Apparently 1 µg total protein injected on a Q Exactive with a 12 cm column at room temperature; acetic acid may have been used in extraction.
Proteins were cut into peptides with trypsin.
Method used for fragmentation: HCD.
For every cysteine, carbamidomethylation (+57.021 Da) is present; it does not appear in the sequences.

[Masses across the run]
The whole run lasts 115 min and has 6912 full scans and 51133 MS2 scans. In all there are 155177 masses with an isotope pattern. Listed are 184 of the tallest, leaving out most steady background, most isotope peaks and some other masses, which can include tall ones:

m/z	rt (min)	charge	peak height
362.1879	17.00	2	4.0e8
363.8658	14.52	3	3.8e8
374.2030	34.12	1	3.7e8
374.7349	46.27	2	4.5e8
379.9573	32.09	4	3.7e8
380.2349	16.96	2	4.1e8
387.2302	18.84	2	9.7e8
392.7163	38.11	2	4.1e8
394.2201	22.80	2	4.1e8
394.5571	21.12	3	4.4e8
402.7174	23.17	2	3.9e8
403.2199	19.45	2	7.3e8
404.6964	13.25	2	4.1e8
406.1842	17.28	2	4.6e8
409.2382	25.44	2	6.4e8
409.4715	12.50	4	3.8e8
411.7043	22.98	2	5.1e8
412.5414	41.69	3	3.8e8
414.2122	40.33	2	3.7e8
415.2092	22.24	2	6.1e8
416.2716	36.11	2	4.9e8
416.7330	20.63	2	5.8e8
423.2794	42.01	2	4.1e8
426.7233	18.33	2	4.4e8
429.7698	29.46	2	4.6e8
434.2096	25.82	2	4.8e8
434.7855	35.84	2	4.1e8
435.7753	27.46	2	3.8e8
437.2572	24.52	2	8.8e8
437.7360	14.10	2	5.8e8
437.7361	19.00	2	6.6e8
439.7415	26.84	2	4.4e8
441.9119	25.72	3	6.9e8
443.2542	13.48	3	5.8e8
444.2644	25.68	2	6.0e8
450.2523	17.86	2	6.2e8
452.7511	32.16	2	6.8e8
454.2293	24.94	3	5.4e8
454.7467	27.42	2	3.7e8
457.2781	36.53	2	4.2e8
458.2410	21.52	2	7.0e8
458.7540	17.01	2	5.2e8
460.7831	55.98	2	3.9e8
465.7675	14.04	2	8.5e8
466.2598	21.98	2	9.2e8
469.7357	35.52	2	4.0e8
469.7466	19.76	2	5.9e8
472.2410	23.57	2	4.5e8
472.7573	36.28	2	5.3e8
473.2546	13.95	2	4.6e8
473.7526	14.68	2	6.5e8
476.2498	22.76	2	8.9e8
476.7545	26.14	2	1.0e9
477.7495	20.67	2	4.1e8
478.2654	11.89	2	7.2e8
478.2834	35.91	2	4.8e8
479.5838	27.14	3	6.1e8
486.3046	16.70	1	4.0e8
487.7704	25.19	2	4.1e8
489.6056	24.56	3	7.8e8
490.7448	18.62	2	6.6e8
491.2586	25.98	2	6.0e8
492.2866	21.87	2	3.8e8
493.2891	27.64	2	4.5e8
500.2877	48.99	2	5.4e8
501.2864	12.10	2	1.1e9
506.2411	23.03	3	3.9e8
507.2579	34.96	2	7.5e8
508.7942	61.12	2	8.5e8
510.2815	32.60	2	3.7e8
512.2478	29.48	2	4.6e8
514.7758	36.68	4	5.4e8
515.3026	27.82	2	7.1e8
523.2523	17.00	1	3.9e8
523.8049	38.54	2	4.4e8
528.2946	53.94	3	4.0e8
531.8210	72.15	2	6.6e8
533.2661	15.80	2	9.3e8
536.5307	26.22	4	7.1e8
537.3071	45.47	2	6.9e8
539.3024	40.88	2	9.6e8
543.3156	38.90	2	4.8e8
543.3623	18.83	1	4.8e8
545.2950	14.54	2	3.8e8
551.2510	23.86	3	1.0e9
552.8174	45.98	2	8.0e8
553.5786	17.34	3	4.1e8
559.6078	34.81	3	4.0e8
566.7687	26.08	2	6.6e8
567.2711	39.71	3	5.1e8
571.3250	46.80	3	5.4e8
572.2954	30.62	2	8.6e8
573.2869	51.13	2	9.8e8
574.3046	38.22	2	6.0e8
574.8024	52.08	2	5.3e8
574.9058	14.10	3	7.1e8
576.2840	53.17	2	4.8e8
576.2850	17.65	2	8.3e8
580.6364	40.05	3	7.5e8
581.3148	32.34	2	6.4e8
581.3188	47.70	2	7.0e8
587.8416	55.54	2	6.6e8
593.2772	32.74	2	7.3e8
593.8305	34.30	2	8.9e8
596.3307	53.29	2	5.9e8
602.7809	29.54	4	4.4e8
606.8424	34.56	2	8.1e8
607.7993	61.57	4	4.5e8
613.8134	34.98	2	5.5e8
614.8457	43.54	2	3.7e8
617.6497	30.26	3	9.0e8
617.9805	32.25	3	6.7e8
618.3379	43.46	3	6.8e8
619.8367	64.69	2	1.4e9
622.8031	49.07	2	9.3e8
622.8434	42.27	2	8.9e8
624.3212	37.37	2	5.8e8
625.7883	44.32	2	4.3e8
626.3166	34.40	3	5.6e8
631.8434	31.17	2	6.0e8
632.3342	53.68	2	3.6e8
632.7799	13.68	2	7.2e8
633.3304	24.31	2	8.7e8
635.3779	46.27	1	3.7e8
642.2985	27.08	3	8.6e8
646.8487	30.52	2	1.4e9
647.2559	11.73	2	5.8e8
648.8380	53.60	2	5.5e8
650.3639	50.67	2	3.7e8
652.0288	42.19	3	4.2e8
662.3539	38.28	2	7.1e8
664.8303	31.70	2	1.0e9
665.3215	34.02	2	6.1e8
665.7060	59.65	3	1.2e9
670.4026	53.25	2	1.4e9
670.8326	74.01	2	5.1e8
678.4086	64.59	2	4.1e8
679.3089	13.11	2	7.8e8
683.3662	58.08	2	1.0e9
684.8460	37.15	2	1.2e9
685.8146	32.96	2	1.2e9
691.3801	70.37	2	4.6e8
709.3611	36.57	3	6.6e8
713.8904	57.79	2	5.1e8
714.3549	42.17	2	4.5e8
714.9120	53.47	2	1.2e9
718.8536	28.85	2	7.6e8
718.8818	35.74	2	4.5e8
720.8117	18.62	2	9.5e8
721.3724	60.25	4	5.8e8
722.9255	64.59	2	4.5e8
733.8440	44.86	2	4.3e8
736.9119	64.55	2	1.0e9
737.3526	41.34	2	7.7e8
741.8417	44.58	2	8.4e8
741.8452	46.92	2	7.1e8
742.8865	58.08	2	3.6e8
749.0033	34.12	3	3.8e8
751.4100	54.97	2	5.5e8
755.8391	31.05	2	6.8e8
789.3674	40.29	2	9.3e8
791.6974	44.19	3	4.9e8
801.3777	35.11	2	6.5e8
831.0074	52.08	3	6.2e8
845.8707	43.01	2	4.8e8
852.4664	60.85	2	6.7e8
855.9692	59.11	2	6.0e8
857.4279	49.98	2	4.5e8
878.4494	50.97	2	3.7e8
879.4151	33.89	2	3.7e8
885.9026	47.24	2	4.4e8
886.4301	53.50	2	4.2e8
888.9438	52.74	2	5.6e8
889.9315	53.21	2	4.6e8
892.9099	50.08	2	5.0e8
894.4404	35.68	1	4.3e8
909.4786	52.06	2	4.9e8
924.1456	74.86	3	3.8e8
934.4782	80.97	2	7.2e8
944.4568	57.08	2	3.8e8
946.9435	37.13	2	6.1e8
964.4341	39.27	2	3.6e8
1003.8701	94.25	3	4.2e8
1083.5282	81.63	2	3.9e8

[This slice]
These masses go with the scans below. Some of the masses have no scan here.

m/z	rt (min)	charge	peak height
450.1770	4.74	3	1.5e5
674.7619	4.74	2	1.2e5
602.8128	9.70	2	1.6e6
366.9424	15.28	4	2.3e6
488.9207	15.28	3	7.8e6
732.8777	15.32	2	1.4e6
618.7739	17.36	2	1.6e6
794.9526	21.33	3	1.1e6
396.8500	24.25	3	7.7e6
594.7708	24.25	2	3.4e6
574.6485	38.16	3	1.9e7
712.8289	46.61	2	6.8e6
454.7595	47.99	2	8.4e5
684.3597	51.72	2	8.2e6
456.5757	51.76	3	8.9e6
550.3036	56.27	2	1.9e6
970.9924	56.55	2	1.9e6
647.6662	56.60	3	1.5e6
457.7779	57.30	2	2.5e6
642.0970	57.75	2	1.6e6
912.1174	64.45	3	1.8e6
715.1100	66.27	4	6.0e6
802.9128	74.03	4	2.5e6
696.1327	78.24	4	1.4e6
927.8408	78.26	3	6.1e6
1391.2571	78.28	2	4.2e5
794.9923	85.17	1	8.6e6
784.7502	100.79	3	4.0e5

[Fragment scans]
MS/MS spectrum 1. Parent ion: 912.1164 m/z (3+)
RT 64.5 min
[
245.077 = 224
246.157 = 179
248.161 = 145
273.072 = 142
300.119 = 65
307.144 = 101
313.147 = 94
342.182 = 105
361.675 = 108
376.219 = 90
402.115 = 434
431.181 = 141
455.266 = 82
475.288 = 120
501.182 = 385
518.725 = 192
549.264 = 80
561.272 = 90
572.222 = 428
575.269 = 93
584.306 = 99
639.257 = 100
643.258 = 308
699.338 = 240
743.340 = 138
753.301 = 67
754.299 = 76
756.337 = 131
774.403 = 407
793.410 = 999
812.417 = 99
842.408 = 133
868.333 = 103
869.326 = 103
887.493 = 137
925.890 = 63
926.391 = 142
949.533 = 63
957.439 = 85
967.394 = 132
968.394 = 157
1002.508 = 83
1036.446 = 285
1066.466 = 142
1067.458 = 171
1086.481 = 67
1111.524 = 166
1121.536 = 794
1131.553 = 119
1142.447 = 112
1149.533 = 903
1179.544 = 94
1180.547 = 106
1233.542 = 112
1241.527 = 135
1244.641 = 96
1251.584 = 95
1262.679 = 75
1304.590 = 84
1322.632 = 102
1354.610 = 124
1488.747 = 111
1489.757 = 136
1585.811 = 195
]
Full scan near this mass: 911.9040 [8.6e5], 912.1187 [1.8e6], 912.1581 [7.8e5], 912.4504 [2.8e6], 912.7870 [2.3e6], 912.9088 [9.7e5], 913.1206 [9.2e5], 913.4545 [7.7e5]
Possible identities:
1. CGGRPPPPCGLPPFLEDLPSDVQTK | 99%
Explained peaks:
internal ED: 245.077
y2: 248.161
internal PSD: 300.119
b6^2+: 313.147
internal PPF: 342.182
b7^2+: 361.675
y3: 376.219
b4: 431.181
internal LPPF: 455.266
y4: 475.288
b10^2+: 518.725
b11^2+: 575.269
internal PPFLE: 584.306
internal PPFLED: 699.338
y7: 774.403
y14^2+: 793.410
y8: 887.493
y9: 1002.508
b10: 1036.446
b21-H2O^2+: 1121.536
y10: 1131.553
b11: 1149.533
y11: 1244.641
y13: 1488.747
y13 M+1: 1489.757
y14: 1585.811

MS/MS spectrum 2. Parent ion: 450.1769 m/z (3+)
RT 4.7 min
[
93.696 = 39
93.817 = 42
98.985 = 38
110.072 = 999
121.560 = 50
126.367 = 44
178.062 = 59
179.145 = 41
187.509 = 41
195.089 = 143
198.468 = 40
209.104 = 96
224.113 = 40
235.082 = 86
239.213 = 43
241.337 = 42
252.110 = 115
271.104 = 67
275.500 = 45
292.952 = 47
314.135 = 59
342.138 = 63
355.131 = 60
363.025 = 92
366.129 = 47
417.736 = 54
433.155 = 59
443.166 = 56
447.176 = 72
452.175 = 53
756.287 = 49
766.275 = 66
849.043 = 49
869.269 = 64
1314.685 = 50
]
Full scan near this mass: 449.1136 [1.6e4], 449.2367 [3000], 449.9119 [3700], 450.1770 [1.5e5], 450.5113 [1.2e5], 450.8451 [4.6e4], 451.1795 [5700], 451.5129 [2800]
Possible identities:
1. NHGHHGHDDAHD | 99%
Explained peaks:
imm(H): 110.072
internal HG: 195.089
internal AH: 209.104
a2: 224.113
b2-NH3: 235.082
b2: 252.110
y2: 271.104
y3: 342.138
y6^2+: 355.131
y8-H2O^2+: 443.166
internal HGHD: 447.176
y8^2+: 452.175
y7: 766.275

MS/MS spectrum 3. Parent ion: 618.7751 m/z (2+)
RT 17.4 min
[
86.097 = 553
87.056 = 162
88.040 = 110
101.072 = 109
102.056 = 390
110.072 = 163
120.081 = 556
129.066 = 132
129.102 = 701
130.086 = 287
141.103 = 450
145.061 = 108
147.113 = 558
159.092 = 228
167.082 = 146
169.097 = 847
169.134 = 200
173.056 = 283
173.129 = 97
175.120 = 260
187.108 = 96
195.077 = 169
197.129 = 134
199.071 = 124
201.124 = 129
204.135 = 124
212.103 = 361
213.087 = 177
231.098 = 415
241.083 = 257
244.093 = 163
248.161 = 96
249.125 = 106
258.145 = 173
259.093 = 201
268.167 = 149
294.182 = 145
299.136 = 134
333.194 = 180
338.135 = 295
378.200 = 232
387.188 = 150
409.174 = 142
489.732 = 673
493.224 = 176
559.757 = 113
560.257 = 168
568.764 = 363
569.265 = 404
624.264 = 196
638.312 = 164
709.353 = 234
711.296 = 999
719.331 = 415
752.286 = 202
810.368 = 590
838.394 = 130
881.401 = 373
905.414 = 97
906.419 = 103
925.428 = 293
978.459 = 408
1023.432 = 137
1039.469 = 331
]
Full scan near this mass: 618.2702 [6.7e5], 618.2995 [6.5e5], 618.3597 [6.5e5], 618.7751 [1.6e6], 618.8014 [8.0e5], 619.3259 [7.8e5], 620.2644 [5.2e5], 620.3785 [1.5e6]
Possible identities:
1. EEPAVSMDSSGK | 99%
Explained peaks:
imm(D): 88.040
a1: 102.056
y1-H2O: 129.102
y1-NH3: 130.086
y1: 147.113
y2-NH3: 187.108
y2: 204.135
a2: 231.098
b2-H2O: 241.083
internal AVS: 258.145
b2: 259.093
internal PAV: 268.167
b3-H2O: 338.135
y4: 378.200
b4-H2O: 409.174
y10^2+: 489.732
y5: 493.224
y6: 624.264
y7: 711.296
y8: 810.368
y9: 881.401
y10: 978.459

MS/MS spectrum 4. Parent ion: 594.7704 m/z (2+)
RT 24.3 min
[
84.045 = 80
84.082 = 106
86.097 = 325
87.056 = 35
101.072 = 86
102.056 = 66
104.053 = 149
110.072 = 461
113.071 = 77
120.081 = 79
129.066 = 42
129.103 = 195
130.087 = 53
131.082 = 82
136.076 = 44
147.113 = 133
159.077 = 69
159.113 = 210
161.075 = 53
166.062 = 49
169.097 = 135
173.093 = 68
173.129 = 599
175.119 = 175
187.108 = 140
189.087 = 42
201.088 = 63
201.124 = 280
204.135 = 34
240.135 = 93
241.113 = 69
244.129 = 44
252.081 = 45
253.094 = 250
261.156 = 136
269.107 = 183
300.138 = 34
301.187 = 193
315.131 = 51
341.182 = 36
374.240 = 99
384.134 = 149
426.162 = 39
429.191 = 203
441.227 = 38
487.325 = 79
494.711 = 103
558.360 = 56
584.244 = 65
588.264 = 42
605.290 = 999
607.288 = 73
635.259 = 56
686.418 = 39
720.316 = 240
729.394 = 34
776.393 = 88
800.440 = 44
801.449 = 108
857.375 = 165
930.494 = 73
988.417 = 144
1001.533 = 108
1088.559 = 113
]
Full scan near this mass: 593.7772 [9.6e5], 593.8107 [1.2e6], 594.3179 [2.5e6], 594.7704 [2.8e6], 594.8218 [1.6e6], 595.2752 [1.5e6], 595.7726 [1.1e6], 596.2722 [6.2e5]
Possible identities:
1. TVMHDPMAMR | 99%
Explained peaks:
imm(M): 104.053
imm(H): 110.072
a2: 173.129
y1: 175.119
b2: 201.124
internal MH-CO: 241.113
internal HD: 253.094
internal MH: 269.107
internal PMA: 300.138
internal MHD: 384.134
y7^2+: 429.191
y8^2+: 494.711
b5: 584.244
y5-NH3: 588.264
y5: 605.290
y6: 720.316
y7: 857.375
y8: 988.417

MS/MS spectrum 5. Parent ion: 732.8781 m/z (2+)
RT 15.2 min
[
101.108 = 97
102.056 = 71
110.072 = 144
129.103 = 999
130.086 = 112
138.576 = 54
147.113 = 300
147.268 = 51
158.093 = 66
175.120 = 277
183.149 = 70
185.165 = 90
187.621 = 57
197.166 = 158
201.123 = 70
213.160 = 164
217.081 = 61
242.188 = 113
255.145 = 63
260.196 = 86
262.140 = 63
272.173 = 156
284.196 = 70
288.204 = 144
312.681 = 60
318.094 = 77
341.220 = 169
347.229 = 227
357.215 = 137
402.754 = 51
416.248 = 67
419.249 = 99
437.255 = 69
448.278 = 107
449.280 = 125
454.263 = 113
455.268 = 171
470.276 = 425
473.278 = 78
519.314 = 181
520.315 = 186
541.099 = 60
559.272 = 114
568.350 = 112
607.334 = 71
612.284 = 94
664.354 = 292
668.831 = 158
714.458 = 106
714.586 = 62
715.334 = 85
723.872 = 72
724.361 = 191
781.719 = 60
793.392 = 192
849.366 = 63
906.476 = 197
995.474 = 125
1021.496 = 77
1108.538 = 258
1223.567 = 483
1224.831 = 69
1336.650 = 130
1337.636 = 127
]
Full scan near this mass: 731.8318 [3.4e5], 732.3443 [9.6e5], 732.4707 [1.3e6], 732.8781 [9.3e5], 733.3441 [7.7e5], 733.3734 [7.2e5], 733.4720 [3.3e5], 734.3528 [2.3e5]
Possible identities:
1. KIDSDIEGHPTPR | 99%
Explained peaks:
a1: 101.108
imm(E): 102.056
imm(H): 110.072
y1-NH3: 158.093
y1: 175.120
b2: 242.188
y2-NH3: 255.145
y2: 272.173
internal DSD: 318.094
b3: 357.215
y4: 470.276
b5: 559.272
y5: 607.334
y11^2+: 612.284
y6: 664.354
y12^2+: 668.831
p-H2O^2+: 723.872
p-NH3^2+: 724.361
y7: 793.392
y8: 906.476
b9: 995.474
y9: 1021.496
y10: 1108.538
y11: 1223.567
y12: 1336.650

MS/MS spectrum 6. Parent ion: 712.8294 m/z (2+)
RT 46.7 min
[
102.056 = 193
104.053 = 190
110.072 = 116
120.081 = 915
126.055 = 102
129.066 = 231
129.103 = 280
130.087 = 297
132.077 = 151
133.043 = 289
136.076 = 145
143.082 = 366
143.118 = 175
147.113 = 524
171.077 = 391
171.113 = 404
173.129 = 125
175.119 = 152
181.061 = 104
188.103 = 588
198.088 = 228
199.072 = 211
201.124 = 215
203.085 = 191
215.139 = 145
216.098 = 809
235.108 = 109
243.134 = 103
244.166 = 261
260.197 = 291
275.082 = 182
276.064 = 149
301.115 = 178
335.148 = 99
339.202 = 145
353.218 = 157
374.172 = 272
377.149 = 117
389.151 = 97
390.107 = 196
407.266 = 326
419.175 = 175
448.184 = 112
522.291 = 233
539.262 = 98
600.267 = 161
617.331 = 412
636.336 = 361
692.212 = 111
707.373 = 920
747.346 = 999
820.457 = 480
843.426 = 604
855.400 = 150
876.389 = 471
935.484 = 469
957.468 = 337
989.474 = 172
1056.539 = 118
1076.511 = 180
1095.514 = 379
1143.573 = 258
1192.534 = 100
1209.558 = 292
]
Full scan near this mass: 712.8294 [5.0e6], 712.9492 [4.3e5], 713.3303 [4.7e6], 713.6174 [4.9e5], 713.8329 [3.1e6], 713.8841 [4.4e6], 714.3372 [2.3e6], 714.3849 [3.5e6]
Possible identities:
1. NTNCDIANDFLK | 99%
Explained peaks:
imm(F): 120.081
y1-H2O: 129.103
y1-NH3: 130.087
imm(C(cam)): 133.043
y1: 147.113
a2: 188.103
b2-H2O: 198.088
b2-NH3: 199.072
b2: 216.098
y2: 260.197
internal NC: 275.082
internal CD: 276.064
internal AND: 301.115
internal NDF: 377.149
internal CDI: 389.151
internal NCD: 390.107
y3: 407.266
internal ANDF: 448.184
y4: 522.291
y5: 636.336
y6: 707.373
y7: 820.457
y8: 935.484
y9: 1095.514
y10-NH3: 1192.534
y10: 1209.558

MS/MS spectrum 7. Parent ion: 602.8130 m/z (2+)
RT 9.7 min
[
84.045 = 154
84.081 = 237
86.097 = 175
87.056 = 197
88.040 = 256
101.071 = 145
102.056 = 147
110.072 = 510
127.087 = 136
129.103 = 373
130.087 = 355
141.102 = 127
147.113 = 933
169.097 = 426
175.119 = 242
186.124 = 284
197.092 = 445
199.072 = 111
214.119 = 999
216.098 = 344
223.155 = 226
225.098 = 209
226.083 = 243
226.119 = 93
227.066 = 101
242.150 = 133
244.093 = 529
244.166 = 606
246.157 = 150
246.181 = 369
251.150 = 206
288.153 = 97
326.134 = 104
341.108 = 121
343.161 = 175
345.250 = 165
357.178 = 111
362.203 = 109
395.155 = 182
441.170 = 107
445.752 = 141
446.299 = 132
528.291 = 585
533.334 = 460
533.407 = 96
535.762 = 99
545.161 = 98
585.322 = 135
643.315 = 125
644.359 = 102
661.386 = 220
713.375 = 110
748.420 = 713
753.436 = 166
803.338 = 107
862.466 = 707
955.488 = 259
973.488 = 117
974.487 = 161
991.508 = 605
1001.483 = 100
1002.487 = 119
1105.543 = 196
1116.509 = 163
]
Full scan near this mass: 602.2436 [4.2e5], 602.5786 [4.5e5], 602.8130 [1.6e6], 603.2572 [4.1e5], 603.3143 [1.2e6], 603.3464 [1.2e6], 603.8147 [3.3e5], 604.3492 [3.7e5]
Possible identities:
1. VNENSQSTVVK | 99%
Explained peaks:
imm(E-H2O): 84.045
imm(K-NH3): 84.081
imm(N): 87.056
imm(Q): 101.071
imm(E): 102.056
y1-H2O: 129.103
y1-NH3: 130.087
y1: 147.113
a2: 186.124
b2-NH3: 197.092
b2: 214.119
internal SQ: 216.098
internal NE-H2O: 226.083
internal NE: 244.093
y2: 246.181
internal STV: 288.153
b3-NH3: 326.134
b3: 343.161
y3: 345.250
y4: 446.299
y5: 533.334
y6-NH3: 644.359
y6: 661.386
y7: 748.420
y8: 862.466
y9-H2O: 973.488
y9-NH3: 974.487
y9: 991.508
y10: 1105.543

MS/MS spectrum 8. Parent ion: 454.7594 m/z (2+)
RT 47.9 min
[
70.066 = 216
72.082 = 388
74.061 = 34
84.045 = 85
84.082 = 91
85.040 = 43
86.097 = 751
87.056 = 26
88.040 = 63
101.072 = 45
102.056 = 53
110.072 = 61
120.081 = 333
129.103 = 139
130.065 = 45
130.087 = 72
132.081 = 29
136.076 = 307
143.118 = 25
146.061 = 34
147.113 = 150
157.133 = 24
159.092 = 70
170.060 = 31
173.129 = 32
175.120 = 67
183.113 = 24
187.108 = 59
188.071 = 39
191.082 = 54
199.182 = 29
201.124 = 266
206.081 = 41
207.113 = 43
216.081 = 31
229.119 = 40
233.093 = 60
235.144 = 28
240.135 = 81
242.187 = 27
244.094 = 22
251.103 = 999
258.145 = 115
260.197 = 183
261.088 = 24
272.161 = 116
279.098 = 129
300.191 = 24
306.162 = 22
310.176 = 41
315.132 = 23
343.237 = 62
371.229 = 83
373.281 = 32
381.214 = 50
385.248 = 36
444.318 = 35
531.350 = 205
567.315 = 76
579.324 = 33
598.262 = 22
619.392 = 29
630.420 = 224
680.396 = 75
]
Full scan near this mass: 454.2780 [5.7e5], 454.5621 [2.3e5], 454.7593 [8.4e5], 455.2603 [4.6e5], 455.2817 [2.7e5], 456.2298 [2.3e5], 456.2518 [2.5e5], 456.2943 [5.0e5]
Possible identities:
1. DYVSAILK | 99%
Explained peaks:
imm(V): 72.082
imm(K-NH3): 84.082
imm(L/I): 86.097
a1: 88.040
y1-H2O: 129.103
y1-NH3: 130.087
imm(Y): 136.076
y1: 147.113
internal VS: 187.108
internal VSA-H2O: 240.135
y2-H2O: 242.187
a2: 251.103
internal VSA: 258.145
y2: 260.197
b2-H2O: 261.088
internal SAI: 272.161
b2: 279.098
internal VSAI: 371.229
y3: 373.281
internal SAIL: 385.248
y4: 444.318
y5: 531.350
y6: 630.420

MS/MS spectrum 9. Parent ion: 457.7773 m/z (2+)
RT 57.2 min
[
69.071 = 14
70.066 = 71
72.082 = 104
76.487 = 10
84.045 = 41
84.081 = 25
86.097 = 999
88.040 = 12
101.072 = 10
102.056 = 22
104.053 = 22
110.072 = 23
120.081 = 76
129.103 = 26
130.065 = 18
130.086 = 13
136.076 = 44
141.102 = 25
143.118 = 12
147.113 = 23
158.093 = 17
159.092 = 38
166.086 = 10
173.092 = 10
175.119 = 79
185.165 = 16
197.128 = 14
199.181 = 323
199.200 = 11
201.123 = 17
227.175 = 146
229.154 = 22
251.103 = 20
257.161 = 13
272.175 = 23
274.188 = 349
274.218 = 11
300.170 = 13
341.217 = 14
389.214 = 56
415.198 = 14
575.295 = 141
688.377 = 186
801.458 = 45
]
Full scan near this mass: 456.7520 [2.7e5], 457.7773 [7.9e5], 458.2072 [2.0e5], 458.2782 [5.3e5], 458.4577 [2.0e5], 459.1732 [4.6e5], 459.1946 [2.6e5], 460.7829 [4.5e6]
Possible identities:
1. LLIWDVR | 99%
Explained peaks:
imm(V): 72.082
imm(L/I): 86.097
imm(D): 88.040
y1-NH3: 158.093
imm(W): 159.092
y1: 175.119
a2: 199.181
b2: 227.175
y2-NH3: 257.161
internal IW-CO: 272.175
y2: 274.188
internal IW: 300.170
y3: 389.214
internal IWD: 415.198
y4: 575.295
y5: 688.377
y6: 801.458

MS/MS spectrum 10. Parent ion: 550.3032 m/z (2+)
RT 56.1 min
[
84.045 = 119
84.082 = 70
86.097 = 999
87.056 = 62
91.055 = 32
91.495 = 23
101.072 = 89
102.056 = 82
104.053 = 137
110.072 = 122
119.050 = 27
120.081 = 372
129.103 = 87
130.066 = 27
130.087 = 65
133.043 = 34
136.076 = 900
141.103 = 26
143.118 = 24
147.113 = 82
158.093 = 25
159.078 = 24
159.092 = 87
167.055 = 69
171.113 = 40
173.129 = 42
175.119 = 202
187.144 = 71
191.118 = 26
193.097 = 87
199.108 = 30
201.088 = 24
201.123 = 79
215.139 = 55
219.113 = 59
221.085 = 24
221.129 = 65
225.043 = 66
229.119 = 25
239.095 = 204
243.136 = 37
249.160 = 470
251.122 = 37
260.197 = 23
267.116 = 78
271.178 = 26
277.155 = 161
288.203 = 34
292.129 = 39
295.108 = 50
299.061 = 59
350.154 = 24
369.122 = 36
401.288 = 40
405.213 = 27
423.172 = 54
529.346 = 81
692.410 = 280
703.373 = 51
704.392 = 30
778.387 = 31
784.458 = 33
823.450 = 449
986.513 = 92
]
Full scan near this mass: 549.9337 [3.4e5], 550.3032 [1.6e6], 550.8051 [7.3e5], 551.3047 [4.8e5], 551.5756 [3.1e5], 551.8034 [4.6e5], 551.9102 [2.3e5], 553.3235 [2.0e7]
Possible identities:
1. LYMYQLLR | 99%
Explained peaks:
imm(Q-NH3): 84.045
imm(L/I): 86.097
imm(Q): 101.072
imm(M): 104.053
imm(Y): 136.076
y1-NH3: 158.093
y1: 175.119
a2: 249.160
y2-NH3: 271.178
b2: 277.155
y2: 288.203
internal YQ: 292.129
y3: 401.288
internal YQL: 405.213
internal MYQ: 423.172
y4: 529.346
y5: 692.410
y6: 823.450
y7: 986.513

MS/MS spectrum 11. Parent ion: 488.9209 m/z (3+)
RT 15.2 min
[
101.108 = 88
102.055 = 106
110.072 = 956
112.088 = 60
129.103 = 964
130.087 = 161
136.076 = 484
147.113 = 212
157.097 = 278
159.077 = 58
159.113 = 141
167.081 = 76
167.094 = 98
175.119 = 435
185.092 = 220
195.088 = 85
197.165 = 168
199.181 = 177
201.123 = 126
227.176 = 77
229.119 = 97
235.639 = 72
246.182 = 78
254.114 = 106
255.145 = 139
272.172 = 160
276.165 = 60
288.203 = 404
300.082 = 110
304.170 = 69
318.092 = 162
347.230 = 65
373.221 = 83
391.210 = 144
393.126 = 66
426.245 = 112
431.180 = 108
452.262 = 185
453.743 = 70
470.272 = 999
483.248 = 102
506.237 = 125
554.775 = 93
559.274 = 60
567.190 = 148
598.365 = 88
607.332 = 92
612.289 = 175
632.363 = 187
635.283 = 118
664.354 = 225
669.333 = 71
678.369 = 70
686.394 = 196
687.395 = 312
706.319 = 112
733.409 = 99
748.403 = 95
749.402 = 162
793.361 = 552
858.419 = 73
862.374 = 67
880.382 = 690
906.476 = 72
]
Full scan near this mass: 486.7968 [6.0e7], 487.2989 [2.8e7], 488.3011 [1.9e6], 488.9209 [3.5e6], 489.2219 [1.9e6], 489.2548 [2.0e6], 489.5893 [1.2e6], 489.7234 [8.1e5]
Same neutral mass as scan 5, in a different charge state and at about the same time. Recurring here: that scan's b5, y1, y2, y4, y5, y6, y8 and y11^2+.
Possible identities:
1. KIDSDIEGHPTPR | 99%
Explained peaks:
a1: 101.108
imm(E): 102.055
imm(H): 110.072
imm(R-NH3): 112.088
y1: 175.119
y4^2+: 235.639
y2-NH3: 255.145
y2: 272.172
internal DSD-H2O: 300.082
y5^2+: 304.170
internal DSD: 318.092
y3: 373.221
internal IDSD: 431.180
y4-H2O: 452.262
y8^2+: 453.743
y4: 470.272
p-NH3^3+: 483.248
y10^2+: 554.775
b5: 559.274
y5: 607.332
y11^2+: 612.289
y6: 664.354
b8: 858.419
y8: 906.476

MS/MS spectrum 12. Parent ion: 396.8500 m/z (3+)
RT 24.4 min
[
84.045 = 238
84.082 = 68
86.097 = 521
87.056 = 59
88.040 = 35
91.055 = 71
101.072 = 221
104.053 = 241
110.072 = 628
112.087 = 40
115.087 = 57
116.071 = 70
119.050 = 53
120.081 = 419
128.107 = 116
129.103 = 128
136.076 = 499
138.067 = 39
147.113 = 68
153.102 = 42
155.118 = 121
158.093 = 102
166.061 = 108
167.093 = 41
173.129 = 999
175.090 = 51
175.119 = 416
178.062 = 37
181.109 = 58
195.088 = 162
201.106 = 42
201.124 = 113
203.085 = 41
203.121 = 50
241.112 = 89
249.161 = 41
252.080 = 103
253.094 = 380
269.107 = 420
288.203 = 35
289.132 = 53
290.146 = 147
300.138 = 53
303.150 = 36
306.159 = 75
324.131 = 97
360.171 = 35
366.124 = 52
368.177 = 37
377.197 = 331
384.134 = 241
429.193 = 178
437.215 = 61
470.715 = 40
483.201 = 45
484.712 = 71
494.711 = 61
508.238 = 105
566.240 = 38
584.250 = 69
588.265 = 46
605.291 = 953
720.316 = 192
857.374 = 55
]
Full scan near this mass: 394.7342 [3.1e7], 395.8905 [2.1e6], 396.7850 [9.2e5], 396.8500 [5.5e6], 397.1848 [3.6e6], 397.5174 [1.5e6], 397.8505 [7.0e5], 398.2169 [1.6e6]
Same neutral mass as scan 4, at another charge and at about the same time. Recurring here: scan 4's b2, b5, y1, y5, y6, y7, y7^2+ and y8^2+.
Possible identities:
1. TVMHDPMAMR | 99%
Explained peaks:
imm(D): 88.040
imm(M): 104.053
imm(H): 110.072
imm(R-NH3): 112.087
y1-NH3: 158.093
a2: 173.129
internal MA-CO: 175.090
y1: 175.119
b2: 201.124
internal MA: 203.085
internal MH-CO: 241.112
internal HD: 253.094
internal MH: 269.107
y2-NH3: 289.132
internal PMA: 300.138
y5^2+: 303.150
y2: 306.159
y3-NH3: 360.171
internal VMH: 368.177
y3: 377.197
internal MHD: 384.134
y7^2+: 429.193
internal VMHD: 483.201
y8^2+: 494.711
y4: 508.238
b5-H2O: 566.240
b5: 584.250
y5-NH3: 588.265
y5: 605.291
y6: 720.316
y7: 857.374

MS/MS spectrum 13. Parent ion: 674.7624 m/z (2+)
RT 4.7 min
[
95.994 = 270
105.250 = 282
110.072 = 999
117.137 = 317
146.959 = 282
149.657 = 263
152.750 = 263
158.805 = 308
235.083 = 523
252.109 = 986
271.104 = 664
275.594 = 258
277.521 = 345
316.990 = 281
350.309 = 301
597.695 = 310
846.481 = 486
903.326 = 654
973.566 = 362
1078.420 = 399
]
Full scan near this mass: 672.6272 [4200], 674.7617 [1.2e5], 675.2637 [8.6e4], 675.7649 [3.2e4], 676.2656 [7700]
Possible identities:
1. NHGHHGHDDAHD | 90%
Explained peaks:
imm(H): 110.072
b2-NH3: 235.083
b2: 252.109
y2: 271.104
y8: 903.326
b10: 1078.420

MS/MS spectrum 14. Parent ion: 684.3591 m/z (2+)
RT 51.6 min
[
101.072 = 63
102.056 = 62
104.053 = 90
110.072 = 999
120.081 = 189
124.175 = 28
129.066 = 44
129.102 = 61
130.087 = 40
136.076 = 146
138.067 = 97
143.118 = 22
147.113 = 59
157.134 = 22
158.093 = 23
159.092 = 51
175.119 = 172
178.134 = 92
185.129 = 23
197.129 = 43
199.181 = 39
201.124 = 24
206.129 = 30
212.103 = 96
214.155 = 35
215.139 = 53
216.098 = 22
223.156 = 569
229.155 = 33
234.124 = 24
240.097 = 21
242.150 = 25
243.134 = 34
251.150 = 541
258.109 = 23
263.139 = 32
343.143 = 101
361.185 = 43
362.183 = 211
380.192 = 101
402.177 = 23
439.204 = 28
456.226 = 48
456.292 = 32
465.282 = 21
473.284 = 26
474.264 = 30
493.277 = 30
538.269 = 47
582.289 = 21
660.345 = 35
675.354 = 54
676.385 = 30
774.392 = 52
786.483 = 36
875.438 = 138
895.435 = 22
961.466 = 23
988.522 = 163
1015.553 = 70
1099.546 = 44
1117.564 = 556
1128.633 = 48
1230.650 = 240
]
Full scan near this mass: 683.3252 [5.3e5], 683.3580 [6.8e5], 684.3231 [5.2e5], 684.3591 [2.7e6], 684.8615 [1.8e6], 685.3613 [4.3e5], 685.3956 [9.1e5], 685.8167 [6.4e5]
Possible identities:
1. HLEITNWLGER | 99%
Explained peaks:
imm(E): 102.056
imm(H): 110.072
y1-NH3: 158.093
imm(W): 159.092
y1: 175.119
internal IT-H2O: 197.129
internal IT: 215.139
internal TN: 216.098
a2: 223.156
internal LE: 243.134
b2: 251.150
y3: 361.185
b3-H2O: 362.183
b3: 380.192
internal TNW: 402.177
a4: 465.282
y4: 474.264
b4: 493.277
y5: 660.345
p-H2O^2+: 675.354
y6: 774.392
y7: 875.438
y8: 988.522
y9-H2O: 1099.546
y9: 1117.564
y10: 1230.650

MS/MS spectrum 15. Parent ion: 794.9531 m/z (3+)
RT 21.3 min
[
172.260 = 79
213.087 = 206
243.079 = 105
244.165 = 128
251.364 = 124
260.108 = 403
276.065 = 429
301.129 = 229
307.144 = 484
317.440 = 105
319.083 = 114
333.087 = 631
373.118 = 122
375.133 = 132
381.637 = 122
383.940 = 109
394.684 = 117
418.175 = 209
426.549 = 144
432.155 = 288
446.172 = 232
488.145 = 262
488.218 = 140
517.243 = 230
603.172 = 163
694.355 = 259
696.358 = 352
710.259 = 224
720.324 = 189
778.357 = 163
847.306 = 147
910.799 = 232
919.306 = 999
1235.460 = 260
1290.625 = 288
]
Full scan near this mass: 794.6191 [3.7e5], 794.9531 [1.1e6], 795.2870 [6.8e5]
Possible identities:
1. VCDGIPDCDDGSDEHQCDCK with an M+1 precursor | 90%
Explained peaks:
b2: 260.108
y2: 307.144
internal CDG: 333.087
internal PDC: 373.118
b3: 375.133
b4: 432.155
internal CDGI: 446.172
internal PDCD: 488.145
internal PDCDD: 603.172
y5: 710.259
y15-NH3^2+: 910.799
y15^2+: 919.306

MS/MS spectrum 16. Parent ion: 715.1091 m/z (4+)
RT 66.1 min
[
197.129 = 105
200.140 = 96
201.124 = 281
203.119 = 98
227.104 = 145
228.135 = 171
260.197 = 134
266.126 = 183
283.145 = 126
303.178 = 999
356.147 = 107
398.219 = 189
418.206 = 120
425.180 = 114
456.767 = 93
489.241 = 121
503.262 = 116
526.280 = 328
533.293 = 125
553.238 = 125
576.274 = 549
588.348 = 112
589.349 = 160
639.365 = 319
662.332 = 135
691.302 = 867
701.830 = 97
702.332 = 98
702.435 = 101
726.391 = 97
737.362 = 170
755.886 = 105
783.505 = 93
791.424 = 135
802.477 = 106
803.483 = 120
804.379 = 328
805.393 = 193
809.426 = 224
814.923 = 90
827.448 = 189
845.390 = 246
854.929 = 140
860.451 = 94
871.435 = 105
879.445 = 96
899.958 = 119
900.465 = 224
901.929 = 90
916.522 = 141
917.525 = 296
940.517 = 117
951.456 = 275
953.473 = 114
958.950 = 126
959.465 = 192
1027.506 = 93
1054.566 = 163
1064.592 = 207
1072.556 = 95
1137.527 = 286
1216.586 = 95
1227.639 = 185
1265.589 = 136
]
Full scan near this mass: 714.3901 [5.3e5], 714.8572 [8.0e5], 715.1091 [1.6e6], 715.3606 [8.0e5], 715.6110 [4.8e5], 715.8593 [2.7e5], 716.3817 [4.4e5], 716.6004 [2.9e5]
Possible identities: unidentified

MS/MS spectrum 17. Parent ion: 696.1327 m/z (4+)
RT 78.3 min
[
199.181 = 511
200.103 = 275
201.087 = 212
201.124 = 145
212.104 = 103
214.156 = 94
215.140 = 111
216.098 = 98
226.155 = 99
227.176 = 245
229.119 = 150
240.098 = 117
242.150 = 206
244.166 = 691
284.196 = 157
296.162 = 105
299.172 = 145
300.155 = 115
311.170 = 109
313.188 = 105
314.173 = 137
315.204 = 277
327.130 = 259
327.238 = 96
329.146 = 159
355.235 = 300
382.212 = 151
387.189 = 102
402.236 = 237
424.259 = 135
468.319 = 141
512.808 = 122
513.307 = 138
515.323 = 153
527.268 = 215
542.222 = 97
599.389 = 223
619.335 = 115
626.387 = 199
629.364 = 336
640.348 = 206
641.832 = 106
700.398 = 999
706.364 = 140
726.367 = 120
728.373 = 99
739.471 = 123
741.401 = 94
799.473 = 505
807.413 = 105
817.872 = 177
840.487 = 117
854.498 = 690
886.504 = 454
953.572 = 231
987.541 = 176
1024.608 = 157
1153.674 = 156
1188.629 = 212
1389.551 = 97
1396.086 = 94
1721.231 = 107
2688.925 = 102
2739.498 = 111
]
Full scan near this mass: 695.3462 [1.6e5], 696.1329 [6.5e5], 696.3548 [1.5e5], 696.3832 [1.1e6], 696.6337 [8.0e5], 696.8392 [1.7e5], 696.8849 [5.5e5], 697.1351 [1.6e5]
Possible identities:
1. LLGALSALDVAQIAEQSNTSVANLSAPK | 99%
Explained peaks:
a2: 199.181
internal AQ: 200.103
internal AE: 201.087
internal LS: 201.124
internal QI-CO: 214.156
internal QS: 216.098
y2-H2O: 226.155
b2: 227.176
internal LD: 229.119
internal QI: 242.150
y2: 244.166
b3: 284.196
internal IAE-H2O: 296.162
internal VAQ: 299.172
internal ALD: 300.155
internal AQI: 313.188
internal IAE: 314.173
y3: 315.204
a4: 327.238
internal AEQ: 329.146
b4: 355.235
internal SALD: 387.189
y4: 402.236
b5: 468.319
y5: 515.323
b7: 626.387
y6: 629.364
y7: 700.398
b8: 739.471
y8: 799.473
b9: 854.498
y9: 886.504
b10: 953.572
y10: 987.541
b11: 1024.608
y12: 1188.629

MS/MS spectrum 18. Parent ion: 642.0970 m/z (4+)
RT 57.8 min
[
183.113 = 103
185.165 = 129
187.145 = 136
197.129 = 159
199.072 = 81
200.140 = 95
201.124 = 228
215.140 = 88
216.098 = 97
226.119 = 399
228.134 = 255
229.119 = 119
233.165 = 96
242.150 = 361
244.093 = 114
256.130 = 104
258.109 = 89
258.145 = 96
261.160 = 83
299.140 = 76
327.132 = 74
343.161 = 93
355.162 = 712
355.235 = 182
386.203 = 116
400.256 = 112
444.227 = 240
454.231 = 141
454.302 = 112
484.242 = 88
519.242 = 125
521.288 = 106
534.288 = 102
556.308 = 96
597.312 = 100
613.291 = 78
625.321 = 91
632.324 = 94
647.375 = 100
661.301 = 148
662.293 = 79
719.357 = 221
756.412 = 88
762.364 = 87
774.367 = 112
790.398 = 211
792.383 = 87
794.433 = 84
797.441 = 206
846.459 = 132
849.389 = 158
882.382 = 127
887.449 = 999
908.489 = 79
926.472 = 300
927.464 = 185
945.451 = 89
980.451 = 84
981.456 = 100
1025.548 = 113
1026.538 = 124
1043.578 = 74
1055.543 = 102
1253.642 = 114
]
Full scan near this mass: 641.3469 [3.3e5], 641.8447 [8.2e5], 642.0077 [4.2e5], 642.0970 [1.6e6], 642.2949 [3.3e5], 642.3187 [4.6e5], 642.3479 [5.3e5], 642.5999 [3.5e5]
Possible identities:
1. LQLVSQQLQSVPQEVPASLDEQK with an M+1 precursor | 90%
Explained peaks:
b2: 242.150
internal PAS: 256.130
y2-NH3: 258.145
internal PQE: 355.162
b3: 355.235
y3-H2O: 386.203
y8^2+: 444.227
internal VPQE: 454.231
b4: 454.302
internal PASLD: 484.242
y4: 519.242
y5: 632.324
y6: 719.357
y7: 790.398
y8: 887.449

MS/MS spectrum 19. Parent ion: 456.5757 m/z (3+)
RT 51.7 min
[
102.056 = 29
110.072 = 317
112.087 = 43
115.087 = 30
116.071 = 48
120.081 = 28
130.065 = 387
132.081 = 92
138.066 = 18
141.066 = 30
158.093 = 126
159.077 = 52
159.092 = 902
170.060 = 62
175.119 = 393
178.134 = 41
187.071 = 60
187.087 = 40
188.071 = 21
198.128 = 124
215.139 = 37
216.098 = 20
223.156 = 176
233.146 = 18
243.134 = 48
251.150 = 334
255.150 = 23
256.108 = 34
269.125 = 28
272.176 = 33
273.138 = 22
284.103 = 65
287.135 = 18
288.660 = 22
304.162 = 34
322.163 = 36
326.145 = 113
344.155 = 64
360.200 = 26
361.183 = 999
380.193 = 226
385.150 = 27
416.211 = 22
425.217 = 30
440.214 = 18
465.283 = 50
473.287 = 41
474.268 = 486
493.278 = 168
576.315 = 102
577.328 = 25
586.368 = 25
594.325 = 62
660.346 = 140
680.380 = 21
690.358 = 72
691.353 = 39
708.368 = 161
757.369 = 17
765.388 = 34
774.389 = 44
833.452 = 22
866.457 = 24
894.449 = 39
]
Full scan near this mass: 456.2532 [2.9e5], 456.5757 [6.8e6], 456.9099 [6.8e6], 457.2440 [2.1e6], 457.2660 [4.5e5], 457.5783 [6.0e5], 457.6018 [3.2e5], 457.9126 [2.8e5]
Same neutral mass as scan 14, in a different charge state and at about the same time. Recurring here: scan 14's b2, b3, b4, y1, y3, y4, y5 and y6.
Possible identities:
1. HLEITNWLGER | 99%
Explained peaks:
imm(E): 102.056
imm(H): 110.072
imm(R-NH3): 112.087
y1-NH3: 158.093
internal GE-CO: 159.077
imm(W): 159.092
y1: 175.119
internal GE: 187.071
internal IT: 215.139
internal TN: 216.098
a2: 223.156
internal LE: 243.134
b2: 251.150
y2-NH3: 287.135
b5-H2O^2+: 288.660
y2: 304.162
y5-NH3^2+: 322.163
y3-NH3: 344.155
y3: 361.183
b3: 380.193
a4: 465.283
y4: 474.268
b4: 493.278
b5-H2O: 576.315
b5: 594.325
y5: 660.346
b6-H2O: 690.358
b6: 708.368
y6-NH3: 757.369
y6: 774.389
a7: 866.457
b7: 894.449

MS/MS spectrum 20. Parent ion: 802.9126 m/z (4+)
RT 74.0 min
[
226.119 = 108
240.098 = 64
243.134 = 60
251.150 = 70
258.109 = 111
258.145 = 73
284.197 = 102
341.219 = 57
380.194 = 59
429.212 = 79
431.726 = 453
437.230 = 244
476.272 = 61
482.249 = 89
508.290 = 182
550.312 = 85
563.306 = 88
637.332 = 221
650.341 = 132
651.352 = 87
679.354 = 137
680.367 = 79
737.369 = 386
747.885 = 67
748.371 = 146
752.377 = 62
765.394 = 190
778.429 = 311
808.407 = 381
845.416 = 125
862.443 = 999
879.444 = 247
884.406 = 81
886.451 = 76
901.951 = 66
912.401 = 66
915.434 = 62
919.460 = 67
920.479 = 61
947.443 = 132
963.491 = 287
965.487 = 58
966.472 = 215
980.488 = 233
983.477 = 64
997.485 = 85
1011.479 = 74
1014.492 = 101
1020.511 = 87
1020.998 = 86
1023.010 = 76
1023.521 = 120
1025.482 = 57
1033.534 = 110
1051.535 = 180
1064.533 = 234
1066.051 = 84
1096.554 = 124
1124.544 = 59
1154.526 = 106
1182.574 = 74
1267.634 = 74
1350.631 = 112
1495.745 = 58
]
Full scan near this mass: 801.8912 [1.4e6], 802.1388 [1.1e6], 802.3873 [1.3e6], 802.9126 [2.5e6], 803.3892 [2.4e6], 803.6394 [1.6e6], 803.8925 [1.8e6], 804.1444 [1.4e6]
Possible identities:
1. LWHLEVPSTSCLHELELTVTPQEGIYR with an M+1 precursor | 98%
Explained peaks:
internal PQ: 226.119
internal QE-H2O: 240.098
internal LE: 243.134
internal HL: 251.150
internal QE: 258.109
internal HLE: 380.194
y7^2+: 431.726
b3: 437.230
y8^2+: 482.249
y4: 508.290
b4: 550.312
y5: 637.332
b5: 679.354
y6-NH3: 748.371
y6: 765.394
b6: 778.429
b14^2+: 845.416
y7: 862.443
b15^2+: 901.951
y8: 963.491
b16^2+: 966.472
y17-H2O^2+: 1020.511
b17^2+: 1023.010
b17^2+ M+1: 1023.521
b18-H2O^2+: 1064.533

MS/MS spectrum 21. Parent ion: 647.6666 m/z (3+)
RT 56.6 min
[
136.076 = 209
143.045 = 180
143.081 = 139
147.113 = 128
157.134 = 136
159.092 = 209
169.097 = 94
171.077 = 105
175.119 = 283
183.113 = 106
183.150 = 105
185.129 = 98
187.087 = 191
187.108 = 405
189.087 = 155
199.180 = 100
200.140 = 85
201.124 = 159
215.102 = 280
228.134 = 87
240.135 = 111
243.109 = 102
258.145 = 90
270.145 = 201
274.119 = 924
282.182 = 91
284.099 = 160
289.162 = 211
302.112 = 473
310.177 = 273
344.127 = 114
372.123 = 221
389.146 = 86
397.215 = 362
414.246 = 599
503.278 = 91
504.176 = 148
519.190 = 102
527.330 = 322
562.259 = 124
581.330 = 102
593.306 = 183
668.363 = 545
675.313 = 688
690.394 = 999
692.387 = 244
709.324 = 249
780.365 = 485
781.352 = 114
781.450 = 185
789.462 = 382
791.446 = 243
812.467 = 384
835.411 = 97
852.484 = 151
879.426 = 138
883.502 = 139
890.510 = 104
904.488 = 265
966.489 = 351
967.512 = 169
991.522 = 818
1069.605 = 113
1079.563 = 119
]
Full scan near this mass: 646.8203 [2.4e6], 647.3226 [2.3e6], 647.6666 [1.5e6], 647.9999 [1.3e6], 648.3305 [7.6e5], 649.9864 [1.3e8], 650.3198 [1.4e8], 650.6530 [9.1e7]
Possible identities:
1. STVSMNQNLNAISSAIYK | 90%
Explained peaks:
imm(Y): 136.076
y1: 147.113
b2-H2O: 171.077
b2: 189.087
b3-H2O: 270.145
y2: 310.177
y5: 581.330
y6: 668.363
y7: 781.450
y8: 852.484
Probably co-isolated: DWSDVYLPAAR [z=2] - y1 175.119, b2 302.112, b3 389.146, y4 414.246, b4 504.176, y5 527.330, y6 690.394, y7 789.462, y8 904.488, y9 991.522

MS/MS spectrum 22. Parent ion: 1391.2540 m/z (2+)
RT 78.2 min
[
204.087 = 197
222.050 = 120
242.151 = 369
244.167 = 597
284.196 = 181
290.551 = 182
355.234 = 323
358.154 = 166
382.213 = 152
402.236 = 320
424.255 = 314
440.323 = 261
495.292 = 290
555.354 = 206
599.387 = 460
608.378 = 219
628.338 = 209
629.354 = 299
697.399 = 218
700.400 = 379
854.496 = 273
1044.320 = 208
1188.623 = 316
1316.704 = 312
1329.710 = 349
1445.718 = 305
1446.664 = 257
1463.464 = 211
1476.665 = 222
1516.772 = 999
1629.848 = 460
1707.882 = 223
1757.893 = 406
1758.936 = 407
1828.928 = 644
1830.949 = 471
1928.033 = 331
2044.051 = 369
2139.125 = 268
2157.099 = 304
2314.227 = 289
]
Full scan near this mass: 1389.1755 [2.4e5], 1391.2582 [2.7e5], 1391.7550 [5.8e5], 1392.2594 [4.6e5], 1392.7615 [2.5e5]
The same neutral mass as scan 17, in a different charge state and at about the same time. Recurring here: scan 17's b3, b4, b9, y2, y4, y6, y7 and y12.
Possible identities:
1. LLGALSALDVAQIAEQSNTSVANLSAPK | 99%
Explained peaks:
internal QI: 242.151
y2: 244.167
b3: 284.196
b4: 355.234
y4: 402.236
b6: 555.354
b7-H2O: 608.378
y6: 629.354
y7: 700.400
b9: 854.496
y12: 1188.623
y13: 1316.704
y14: 1445.718
y15: 1516.772
y16: 1629.848
y17: 1757.893
y18: 1828.928
y19: 1928.033
y21-NH3: 2139.125
y23: 2314.227

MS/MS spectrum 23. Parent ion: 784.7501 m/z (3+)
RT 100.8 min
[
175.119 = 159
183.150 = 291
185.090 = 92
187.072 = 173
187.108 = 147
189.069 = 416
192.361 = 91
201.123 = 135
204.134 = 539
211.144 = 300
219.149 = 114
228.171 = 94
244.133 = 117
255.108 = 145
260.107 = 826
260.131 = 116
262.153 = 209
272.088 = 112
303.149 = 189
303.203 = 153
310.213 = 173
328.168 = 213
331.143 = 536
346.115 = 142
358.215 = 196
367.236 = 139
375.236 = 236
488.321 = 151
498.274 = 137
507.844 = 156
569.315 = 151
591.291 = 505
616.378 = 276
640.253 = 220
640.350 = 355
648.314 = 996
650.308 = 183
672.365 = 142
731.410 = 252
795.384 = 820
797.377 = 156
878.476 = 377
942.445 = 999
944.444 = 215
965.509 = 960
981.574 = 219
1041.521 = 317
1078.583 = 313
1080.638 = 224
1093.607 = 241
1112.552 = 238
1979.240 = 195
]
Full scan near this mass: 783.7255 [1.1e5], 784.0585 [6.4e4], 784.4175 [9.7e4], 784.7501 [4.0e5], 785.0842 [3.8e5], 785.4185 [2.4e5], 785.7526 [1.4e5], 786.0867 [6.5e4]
Possible identities:
1. GMAAPLVGVSPLFAVFFGGCAVGK | 99%
Explained peaks:
internal PL-CO: 183.150
internal SP: 185.090
y2-NH3: 187.108
b2: 189.069
y2: 204.134
internal PL: 211.144
b3: 260.107
a4: 303.149
y3: 303.203
internal PLV: 310.213
b4: 331.143
internal GGCA: 346.115
internal PLF: 358.215
internal PLVG: 367.236
y6: 591.291
b7: 640.350
y7: 648.314
y8: 795.384
y9: 942.445
y10: 1041.521
b12: 1093.607
y11: 1112.552

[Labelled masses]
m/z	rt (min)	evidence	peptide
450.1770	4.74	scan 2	NHGHHGHDDAHD
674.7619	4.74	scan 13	NHGHHGHDDAHD
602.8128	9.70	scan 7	VNENSQSTVVK
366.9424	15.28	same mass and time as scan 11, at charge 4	KIDSDIEGHPTPR
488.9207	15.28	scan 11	KIDSDIEGHPTPR
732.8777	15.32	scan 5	KIDSDIEGHPTPR
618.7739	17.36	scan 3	EEPAVSMDSSGK
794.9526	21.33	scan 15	VCDGIPDCDDGSDEHQCDCK with an M+1 precursor
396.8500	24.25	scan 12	TVMHDPMAMR
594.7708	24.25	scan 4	TVMHDPMAMR
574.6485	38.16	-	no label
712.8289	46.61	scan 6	NTNCDIANDFLK
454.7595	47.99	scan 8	DYVSAILK
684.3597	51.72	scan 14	HLEITNWLGER
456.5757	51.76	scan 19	HLEITNWLGER
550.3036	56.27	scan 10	LYMYQLLR
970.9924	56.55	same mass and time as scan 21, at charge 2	STVSMNQNLNAISSAIYK
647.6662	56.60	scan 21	STVSMNQNLNAISSAIYK
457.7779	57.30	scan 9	LLIWDVR
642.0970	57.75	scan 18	LQLVSQQLQSVPQEVPASLDEQK with an M+1 precursor
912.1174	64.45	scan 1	CGGRPPPPCGLPPFLEDLPSDVQTK
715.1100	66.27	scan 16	no label
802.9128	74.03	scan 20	LWHLEVPSTSCLHELELTVTPQEGIYR with an M+1 precursor
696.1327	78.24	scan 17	LLGALSALDVAQIAEQSNTSVANLSAPK
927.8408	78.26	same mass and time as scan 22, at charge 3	LLGALSALDVAQIAEQSNTSVANLSAPK
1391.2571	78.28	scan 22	LLGALSALDVAQIAEQSNTSVANLSAPK
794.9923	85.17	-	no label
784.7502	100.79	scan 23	GMAAPLVGVSPLFAVFFGGCAVGK